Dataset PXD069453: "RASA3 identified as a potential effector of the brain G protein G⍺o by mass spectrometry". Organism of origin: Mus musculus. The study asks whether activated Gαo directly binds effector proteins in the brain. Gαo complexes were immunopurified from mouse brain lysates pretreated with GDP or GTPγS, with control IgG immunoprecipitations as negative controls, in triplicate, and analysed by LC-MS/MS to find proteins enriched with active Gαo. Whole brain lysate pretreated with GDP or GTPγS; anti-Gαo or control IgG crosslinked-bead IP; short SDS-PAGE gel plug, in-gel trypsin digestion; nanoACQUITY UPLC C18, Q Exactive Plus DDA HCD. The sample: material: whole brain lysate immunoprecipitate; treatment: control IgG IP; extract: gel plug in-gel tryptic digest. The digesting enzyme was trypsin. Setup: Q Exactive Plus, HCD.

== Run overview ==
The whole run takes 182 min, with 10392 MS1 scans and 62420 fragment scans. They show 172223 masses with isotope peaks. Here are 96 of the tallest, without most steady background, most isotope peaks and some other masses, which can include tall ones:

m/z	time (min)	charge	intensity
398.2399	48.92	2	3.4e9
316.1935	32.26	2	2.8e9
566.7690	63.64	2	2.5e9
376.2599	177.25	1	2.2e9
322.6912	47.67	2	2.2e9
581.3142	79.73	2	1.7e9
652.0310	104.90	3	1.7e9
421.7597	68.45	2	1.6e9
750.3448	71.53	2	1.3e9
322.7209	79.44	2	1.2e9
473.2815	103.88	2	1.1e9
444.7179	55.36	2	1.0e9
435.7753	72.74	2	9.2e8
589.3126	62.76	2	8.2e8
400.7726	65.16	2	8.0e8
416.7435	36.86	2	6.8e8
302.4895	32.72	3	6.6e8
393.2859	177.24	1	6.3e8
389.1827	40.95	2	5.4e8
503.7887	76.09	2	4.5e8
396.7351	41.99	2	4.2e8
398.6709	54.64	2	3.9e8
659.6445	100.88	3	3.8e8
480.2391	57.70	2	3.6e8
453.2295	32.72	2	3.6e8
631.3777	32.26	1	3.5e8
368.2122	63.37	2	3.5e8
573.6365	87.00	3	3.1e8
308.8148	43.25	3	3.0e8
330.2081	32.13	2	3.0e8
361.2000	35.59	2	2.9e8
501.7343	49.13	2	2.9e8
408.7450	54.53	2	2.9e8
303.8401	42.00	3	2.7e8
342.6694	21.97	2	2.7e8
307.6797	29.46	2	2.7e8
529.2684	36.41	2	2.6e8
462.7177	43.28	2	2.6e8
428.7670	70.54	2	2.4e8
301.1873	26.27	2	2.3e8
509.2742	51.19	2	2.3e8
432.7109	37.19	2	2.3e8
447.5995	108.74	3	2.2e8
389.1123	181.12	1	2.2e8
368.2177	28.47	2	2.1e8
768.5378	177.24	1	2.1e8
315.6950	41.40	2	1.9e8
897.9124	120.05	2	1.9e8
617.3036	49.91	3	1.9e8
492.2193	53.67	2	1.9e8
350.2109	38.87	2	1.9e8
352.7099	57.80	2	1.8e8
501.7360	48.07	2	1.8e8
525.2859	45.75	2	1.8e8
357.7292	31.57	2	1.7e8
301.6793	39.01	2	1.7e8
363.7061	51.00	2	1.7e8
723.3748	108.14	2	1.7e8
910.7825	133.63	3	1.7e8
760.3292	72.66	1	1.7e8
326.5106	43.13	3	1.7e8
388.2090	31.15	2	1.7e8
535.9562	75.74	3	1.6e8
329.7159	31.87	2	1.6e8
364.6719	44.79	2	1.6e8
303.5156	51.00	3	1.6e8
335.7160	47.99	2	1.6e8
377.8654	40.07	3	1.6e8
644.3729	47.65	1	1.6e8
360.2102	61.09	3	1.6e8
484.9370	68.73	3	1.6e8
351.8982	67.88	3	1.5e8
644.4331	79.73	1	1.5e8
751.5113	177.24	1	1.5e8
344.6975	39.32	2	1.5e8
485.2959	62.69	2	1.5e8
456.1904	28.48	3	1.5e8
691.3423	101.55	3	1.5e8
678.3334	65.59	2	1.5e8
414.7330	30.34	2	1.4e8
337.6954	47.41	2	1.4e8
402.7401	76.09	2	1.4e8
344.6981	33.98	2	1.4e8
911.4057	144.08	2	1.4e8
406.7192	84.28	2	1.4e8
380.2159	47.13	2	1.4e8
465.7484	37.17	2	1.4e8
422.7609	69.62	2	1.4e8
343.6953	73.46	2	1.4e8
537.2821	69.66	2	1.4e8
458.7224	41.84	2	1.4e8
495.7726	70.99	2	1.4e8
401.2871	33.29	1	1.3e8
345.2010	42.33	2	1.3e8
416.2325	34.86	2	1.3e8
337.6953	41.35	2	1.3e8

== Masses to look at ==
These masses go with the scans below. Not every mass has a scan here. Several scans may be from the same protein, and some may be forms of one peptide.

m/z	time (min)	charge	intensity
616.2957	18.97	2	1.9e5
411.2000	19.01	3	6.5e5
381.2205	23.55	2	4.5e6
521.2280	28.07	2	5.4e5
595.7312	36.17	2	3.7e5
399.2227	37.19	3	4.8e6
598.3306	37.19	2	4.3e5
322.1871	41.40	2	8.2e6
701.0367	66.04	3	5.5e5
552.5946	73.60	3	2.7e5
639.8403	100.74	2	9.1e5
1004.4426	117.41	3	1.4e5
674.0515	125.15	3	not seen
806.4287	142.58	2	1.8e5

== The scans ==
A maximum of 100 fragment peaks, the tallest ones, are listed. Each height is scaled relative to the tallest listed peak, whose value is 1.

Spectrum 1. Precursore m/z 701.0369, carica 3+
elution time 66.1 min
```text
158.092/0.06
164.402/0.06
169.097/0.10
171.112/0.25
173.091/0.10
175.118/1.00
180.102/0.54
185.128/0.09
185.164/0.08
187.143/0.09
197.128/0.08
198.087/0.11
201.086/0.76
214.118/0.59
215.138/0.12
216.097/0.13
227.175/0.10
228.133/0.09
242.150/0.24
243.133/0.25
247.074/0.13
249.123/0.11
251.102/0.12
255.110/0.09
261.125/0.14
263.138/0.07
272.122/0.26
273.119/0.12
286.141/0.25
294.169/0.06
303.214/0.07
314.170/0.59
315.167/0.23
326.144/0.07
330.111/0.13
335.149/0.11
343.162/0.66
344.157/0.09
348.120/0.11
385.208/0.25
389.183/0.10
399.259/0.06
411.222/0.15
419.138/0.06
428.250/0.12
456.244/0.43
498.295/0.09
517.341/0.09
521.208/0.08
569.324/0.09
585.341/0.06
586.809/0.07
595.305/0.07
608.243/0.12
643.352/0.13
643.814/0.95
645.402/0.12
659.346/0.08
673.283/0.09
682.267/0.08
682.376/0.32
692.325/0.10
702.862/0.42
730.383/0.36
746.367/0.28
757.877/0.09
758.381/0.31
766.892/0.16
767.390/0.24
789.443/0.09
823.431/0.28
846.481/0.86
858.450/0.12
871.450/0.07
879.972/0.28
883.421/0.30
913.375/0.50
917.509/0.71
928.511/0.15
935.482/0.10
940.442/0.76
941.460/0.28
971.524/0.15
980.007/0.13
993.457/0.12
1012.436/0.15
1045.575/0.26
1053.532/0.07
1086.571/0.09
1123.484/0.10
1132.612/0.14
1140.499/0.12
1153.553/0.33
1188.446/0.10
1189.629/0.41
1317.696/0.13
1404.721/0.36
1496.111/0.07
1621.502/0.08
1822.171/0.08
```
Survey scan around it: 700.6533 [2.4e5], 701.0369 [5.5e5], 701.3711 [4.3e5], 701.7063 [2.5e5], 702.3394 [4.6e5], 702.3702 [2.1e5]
Potential peptides: {"AAAELLQSQGSQAGGSQTLKR": "99%"}
Protein: Septin-6 (Septin6, Q9R1T4)
What each peak is:
158.092  y(1)-NH3
175.118  y(1)
214.118  b(3)
255.110  internal SQG-H2O
272.122  internal AAE
273.119  internal SQG
303.214  y(2)
314.170  internal AEL
315.167  a(4)
326.144  internal QSQ-H2O
343.162  b(4)
344.157  internal QSQ
385.208  internal AAEL
428.250  a(5)
456.244  b(5)
517.341  y(4)
569.324  b(6)
586.809  y(12)-NH3^2+
645.402  y(5)
659.346  y(13)^2+
702.862  y(14)^2+
757.877  y(15)-H2O^2+
758.381  y(15)-NH3^2+
766.892  y(15)^2+
767.390  b(8)-NH3
789.443  y(7)
823.431  y(16)^2+
846.481  y(8)
871.450  y(17)-NH3^2+
879.972  y(17)^2+
917.509  y(9)
935.482  y(18)-H2O^2+
980.007  y(19)^2+
1045.575  y(10)
1132.612  y(11)
1189.629  y(12)
1317.696  y(13)
1404.721  y(14)

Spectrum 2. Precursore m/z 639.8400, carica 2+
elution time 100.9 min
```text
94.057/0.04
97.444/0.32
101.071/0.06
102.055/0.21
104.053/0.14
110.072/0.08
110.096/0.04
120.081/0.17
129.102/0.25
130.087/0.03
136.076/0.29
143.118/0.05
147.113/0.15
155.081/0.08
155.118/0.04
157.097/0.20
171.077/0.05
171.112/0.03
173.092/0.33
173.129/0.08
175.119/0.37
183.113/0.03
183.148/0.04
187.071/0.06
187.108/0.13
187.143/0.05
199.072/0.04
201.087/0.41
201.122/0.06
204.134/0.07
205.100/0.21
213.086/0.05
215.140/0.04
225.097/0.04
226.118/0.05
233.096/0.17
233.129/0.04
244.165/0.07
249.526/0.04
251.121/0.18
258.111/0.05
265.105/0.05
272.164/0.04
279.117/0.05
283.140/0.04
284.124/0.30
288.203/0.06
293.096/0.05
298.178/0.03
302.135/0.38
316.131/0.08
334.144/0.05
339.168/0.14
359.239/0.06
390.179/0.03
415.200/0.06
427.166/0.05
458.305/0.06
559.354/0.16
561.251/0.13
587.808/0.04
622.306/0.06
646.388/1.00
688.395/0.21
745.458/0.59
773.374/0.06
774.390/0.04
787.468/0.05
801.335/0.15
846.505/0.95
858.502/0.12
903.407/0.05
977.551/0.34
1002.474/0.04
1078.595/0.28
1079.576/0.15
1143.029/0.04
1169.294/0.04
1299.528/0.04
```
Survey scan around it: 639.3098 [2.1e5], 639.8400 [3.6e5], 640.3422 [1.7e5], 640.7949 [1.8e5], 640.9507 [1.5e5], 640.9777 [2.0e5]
Potential peptides: {"AETMTVSSLAIR": "99%"}
Protein: Band 4.1-like protein 1 (Epb41l1, Q9Z2H5)
What each peak is:
102.055  imm E
104.053  imm M
173.092  a(2)
173.129  internal TV-CO
175.119  y(1)
183.113  internal TV-H2O
187.108  internal VS
201.087  b(2)
201.122  internal TV
205.100  internal TM-CO
233.096  internal TM
284.124  b(3)-H2O
288.203  y(2)
302.135  b(3)
316.131  internal TMT-H2O
334.144  internal TMT
359.239  y(3)
559.354  y(5)
646.388  y(6)
745.458  y(7)
846.505  y(8)
977.551  y(9)
1078.595  y(10)

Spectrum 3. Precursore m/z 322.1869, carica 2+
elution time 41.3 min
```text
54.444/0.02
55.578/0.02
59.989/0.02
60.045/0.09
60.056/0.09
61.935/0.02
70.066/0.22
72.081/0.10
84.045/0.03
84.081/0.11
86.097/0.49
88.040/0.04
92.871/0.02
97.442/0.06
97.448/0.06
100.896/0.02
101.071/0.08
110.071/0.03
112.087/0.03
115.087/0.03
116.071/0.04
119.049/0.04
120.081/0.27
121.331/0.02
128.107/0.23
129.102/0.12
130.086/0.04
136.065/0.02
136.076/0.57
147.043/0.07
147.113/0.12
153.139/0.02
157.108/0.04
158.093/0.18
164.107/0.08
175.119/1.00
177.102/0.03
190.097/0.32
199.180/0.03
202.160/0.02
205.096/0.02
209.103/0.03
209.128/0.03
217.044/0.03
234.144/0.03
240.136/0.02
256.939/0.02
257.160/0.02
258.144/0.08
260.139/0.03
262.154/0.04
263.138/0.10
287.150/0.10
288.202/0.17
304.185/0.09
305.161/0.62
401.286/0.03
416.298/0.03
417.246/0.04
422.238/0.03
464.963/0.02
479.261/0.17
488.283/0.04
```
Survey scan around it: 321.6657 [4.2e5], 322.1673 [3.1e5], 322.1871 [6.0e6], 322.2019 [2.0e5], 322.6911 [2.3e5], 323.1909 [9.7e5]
Potential peptides: no confident match

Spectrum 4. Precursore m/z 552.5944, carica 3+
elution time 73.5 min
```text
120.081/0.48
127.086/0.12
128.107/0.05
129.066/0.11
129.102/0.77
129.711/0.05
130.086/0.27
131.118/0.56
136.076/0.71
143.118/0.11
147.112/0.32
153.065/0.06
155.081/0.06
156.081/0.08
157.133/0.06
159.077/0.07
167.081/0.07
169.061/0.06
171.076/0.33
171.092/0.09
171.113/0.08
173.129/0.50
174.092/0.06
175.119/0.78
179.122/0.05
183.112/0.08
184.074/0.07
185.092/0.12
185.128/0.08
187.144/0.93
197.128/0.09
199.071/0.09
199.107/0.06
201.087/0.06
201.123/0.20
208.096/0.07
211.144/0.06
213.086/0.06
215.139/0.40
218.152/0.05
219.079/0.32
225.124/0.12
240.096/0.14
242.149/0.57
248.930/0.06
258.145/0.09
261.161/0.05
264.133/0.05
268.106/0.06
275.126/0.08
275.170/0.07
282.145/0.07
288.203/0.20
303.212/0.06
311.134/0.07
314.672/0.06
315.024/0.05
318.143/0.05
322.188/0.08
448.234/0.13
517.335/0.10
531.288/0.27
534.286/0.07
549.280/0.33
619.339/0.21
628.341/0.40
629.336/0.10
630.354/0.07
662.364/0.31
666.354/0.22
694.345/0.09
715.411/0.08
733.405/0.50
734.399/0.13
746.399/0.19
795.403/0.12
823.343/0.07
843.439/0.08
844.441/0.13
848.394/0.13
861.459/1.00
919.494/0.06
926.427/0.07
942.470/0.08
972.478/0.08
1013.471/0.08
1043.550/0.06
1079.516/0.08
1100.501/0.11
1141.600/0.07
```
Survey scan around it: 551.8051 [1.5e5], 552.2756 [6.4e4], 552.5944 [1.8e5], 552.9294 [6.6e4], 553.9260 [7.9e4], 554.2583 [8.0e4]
Potential peptides: {"LSGPSNSSMEDFTKR": "99%"}
Protein: RAS protein activator like 2 (Rasal2, E9PW37)
What each peak is:
120.081  imm F
173.129  a(2)
175.119  y(1)
183.112  b(2)-H2O
201.123  b(2)
258.145  b(3)
303.212  y(2)
666.354  y(5)
795.403  y(6)
926.427  y(7)
1013.471  y(8)
1100.501  y(9)

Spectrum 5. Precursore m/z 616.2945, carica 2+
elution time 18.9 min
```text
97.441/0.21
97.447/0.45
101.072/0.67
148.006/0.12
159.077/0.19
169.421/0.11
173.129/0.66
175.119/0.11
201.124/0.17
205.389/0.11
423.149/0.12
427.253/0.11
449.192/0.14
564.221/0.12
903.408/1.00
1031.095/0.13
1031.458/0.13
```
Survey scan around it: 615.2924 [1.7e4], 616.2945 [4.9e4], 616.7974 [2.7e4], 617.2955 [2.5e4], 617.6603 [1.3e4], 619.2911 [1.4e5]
Potential peptides: {"TVQPNKDNC[Carbamidomethyl]R": "99%"}
Protein: RAS protein activator like 2 (Rasal2, E9PW37)
What each peak is:
101.072  imm Q
173.129  a(2)
175.119  y(1)
201.124  b(2)
449.192  y(3)
564.221  y(4)
903.408  y(7)
1031.458  y(8)

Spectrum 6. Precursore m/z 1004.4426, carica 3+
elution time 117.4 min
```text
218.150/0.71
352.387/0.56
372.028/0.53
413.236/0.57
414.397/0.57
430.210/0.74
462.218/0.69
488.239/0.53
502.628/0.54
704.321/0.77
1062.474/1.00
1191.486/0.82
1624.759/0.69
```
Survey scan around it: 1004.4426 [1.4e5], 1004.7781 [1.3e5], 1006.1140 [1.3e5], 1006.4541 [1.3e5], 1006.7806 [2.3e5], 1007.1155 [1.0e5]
Potential peptides: {"TAAWVLNNGQYEEDVEETEQNQDEAK with an M+1 precursor": "30%", "TAAWVLNN[Deamidated]GQYEEDVEETEQNQDEAK": "25%", "something unlisted": "45%"}
Protein: RAS protein activator like 2 (Rasal2, E9PW37), if the peptide is right
What each peak is for the leading candidate:
218.150  y(2)
430.210  b(4)
462.218  y(4)
704.321  y(6)
1062.474  y(9)

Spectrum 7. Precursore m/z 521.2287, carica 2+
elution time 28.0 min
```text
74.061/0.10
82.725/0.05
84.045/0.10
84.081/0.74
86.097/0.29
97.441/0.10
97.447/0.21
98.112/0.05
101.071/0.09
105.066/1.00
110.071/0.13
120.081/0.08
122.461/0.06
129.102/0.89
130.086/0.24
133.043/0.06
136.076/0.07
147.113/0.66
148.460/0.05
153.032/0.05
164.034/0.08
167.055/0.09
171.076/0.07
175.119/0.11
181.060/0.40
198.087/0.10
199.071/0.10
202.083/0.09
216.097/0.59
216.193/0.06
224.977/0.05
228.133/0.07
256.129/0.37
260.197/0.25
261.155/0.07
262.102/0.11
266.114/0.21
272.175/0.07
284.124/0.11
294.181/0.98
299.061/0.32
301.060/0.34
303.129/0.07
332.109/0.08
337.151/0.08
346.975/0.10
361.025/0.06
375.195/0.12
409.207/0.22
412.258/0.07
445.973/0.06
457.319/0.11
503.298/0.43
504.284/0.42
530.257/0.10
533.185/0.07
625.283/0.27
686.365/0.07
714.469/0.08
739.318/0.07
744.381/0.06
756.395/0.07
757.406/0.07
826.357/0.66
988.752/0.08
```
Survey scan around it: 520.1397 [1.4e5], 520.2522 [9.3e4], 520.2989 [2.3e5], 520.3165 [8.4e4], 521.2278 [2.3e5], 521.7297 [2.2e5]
Potential peptides: {"SQSNSEDFK": "99%"}
Protein: RAS protein activator like 2 (Rasal2, E9PW37)
What each peak is:
84.045  imm E-H2O
84.081  imm K-NH3
101.071  imm Q
120.081  imm F
129.102  y(1)-H2O
130.086  y(1)-NH3
147.113  y(1)
198.087  b(2)-H2O
199.071  b(2)-NH3
216.097  b(2)
294.181  y(2)
303.129  b(3)
332.109  internal SED
409.207  y(3)
625.283  y(5)
739.318  y(6)
826.357  y(7)

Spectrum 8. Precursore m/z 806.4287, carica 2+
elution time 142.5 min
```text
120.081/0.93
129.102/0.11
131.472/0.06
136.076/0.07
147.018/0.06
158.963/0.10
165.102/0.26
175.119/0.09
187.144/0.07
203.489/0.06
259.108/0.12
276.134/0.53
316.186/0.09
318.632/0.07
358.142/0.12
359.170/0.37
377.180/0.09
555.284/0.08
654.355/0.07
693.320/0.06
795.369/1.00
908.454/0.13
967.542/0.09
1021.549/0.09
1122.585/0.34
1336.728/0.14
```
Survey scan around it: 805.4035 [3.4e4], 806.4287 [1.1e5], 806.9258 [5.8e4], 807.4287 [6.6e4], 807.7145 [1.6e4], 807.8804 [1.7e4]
Potential peptides: {"FQTITILPMEQYK": "99%"}
Protein: RAS protein activator like 2 (Rasal2, E9PW37)
What each peak is:
120.081  imm F
129.102  y(1)-H2O
136.076  imm Y
259.108  b(2)-NH3
276.134  b(2)
316.186  internal TIT
358.142  internal PME
359.170  b(3)-H2O
377.180  b(3)
795.369  y(6)
908.454  y(7)
1122.585  y(9)
1336.728  y(11)

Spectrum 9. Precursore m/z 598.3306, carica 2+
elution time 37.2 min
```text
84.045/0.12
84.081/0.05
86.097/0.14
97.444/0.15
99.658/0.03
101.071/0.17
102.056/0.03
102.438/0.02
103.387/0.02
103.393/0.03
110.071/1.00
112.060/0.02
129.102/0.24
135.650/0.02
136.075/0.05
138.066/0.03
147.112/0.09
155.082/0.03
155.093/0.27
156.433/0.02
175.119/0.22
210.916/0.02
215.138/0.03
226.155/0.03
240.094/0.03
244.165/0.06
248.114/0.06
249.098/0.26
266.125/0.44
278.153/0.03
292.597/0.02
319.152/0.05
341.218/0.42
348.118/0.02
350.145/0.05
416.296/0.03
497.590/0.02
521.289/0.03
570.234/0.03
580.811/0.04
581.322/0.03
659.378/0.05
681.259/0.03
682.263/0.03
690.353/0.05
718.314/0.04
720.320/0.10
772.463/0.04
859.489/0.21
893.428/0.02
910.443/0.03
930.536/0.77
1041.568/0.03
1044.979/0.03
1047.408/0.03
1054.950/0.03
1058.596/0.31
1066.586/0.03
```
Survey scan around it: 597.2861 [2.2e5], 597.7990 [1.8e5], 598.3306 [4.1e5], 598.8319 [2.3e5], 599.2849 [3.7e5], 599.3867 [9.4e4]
Potential peptides: {"HQASINELKR": "99%"}
Protein: Band 4.1-like protein 1 (Epb41l1, Q9Z2H5)
What each peak is:
84.045  imm E-H2O
84.081  imm K-NH3
86.097  imm L/I
101.071  imm Q
102.056  imm E
110.071  imm H
175.119  y(1)
248.114  b(2)-H2O
249.098  b(2)-NH3
266.125  b(2)
319.152  b(3)-H2O
416.296  y(3)
521.289  y(9)-NH3^2+
659.378  y(5)
772.463  y(6)
859.489  y(7)
930.536  y(8)
1041.568  y(9)-NH3
1058.596  y(9)

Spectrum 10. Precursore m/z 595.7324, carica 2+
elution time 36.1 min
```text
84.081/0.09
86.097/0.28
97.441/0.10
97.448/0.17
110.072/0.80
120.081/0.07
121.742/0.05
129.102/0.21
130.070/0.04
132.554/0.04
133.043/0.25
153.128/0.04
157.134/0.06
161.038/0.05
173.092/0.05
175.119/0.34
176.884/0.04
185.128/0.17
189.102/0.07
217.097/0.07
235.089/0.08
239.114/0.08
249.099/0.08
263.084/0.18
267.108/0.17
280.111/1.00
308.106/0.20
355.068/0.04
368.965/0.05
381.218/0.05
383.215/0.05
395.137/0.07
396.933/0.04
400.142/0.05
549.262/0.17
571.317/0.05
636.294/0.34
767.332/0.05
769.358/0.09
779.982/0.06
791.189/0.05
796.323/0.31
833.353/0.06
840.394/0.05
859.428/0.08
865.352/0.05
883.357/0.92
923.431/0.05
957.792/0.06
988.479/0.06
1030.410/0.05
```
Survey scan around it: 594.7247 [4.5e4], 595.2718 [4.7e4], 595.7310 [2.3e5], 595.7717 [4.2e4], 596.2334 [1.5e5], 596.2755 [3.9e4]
Potential peptides: {"C[Carbamidomethyl]FSC[Carbamidomethyl]SSASER": "99%"}
Protein: RAS protein activator like 2 (Rasal2, E9PW37)
What each peak is:
120.081  imm F
133.043  a(1)
175.119  y(1)
280.111  a(2)
308.106  b(2)
395.137  b(3)
549.262  y(5)
636.294  y(6)
796.323  y(7)
865.352  y(8)-H2O
883.357  y(8)

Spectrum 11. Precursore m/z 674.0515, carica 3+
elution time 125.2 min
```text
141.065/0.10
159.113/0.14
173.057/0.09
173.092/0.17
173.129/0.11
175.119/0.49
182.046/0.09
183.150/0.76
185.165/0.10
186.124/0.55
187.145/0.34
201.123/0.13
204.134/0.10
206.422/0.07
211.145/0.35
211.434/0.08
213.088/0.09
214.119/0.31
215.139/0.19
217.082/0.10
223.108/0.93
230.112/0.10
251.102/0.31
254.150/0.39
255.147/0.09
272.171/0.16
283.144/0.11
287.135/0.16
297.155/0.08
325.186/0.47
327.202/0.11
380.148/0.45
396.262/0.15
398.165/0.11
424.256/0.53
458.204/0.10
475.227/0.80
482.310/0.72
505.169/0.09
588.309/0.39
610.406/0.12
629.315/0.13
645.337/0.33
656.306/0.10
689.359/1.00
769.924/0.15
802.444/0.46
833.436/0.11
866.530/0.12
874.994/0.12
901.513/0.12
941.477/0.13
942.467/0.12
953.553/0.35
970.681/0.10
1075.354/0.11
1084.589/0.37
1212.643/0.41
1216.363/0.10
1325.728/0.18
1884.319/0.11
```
Potential peptides: {"GTLPLNVIQMSQQKPLPR": "99%"}
Protein: Protein shisa-6 (Shisa6, Q3UH99)
What each peak is:
141.065  b(2)-H2O
175.119  y(1)
254.150  b(3)-H2O
255.147  y(2)-NH3
272.171  y(2)
325.186  internal PLN
327.202  internal LNV
424.256  internal PLNV
482.310  y(4)
610.406  y(5)
769.924  b(14)^2+
866.530  y(7)
874.994  b(16)^2+
953.553  y(8)
1084.589  y(9)
1212.643  y(10)
1325.728  y(11)

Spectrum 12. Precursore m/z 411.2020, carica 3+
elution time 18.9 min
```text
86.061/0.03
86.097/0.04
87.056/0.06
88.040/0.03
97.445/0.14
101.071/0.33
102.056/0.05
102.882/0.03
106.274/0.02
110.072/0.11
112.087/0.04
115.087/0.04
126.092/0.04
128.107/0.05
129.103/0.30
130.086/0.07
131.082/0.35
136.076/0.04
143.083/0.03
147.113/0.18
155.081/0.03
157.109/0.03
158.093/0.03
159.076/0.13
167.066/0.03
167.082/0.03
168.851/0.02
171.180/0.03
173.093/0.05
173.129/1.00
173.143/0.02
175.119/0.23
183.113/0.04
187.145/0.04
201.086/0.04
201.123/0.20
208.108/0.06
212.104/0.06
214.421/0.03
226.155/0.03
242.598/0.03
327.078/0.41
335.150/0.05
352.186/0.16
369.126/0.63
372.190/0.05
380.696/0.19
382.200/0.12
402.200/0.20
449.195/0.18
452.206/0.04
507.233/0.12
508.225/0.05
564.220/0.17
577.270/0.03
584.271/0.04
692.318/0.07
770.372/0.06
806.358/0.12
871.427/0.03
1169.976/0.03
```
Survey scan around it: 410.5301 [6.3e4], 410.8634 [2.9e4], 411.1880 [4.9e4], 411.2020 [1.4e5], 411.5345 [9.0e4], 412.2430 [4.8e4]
Same neutral mass as scan 5, at another charge and at about the same time. Shared peaks include that scan's b(2), y(1), y(3) and y(4).
Potential peptides: {"TVQPNKDNC[Carbamidomethyl]R": "90%"}
Protein: RAS protein activator like 2 (Rasal2, E9PW37)
What each peak is:
87.056  imm N
88.040  imm D
101.071  imm Q
112.087  imm R-NH3
157.109  y(1)-H2O
158.093  y(1)-NH3
173.129  a(2)
175.119  y(1)
183.113  b(2)-H2O
201.123  b(2)
335.150  y(2)
449.195  y(3)
452.206  y(7)^2+
507.233  y(8)-H2O^2+
564.220  y(4)
692.318  y(5)
806.358  y(6)

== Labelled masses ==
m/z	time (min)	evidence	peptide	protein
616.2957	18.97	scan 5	TVQPNKDNC[Carbamidomethyl]R	Rasal2
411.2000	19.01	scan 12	TVQPNKDNC[Carbamidomethyl]R	Rasal2
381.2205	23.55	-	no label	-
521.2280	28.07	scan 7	SQSNSEDFK	Rasal2
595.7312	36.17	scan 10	C[Carbamidomethyl]FSC[Carbamidomethyl]SSASER	Rasal2
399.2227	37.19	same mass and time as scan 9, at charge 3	HQASINELKR	Epb41l1
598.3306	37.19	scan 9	HQASINELKR	Epb41l1
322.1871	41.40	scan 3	no label	-
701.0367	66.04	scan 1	AAAELLQSQGSQAGGSQTLKR	Septin6
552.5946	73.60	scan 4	LSGPSNSSMEDFTKR	Rasal2
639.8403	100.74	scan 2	AETMTVSSLAIR	Epb41l1
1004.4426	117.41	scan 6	TAAWVLNNGQYEEDVEETEQNQDEAK with an M+1 precursor (only a guess)	Rasal2, if the peptide is right
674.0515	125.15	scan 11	GTLPLNVIQMSQQKPLPR	Shisa6
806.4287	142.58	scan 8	FQTITILPMEQYK	Rasal2

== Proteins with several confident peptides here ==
- Scans 2 and 9: 2 peptides of Band 4.1-like protein 1 (Epb41l1, Q9Z2H5). These scans cover residues 507-516 and 696-707 of its 879 residues.
- Scans 4, 5, 7, 8, 10 and 12: 5 peptides of RAS protein activator like 2 (Rasal2, E9PW37). These scans cover residues 284-293, 303-312, 437-449 and 961-984 of its 1286 residues. Scan 6 may belong here too.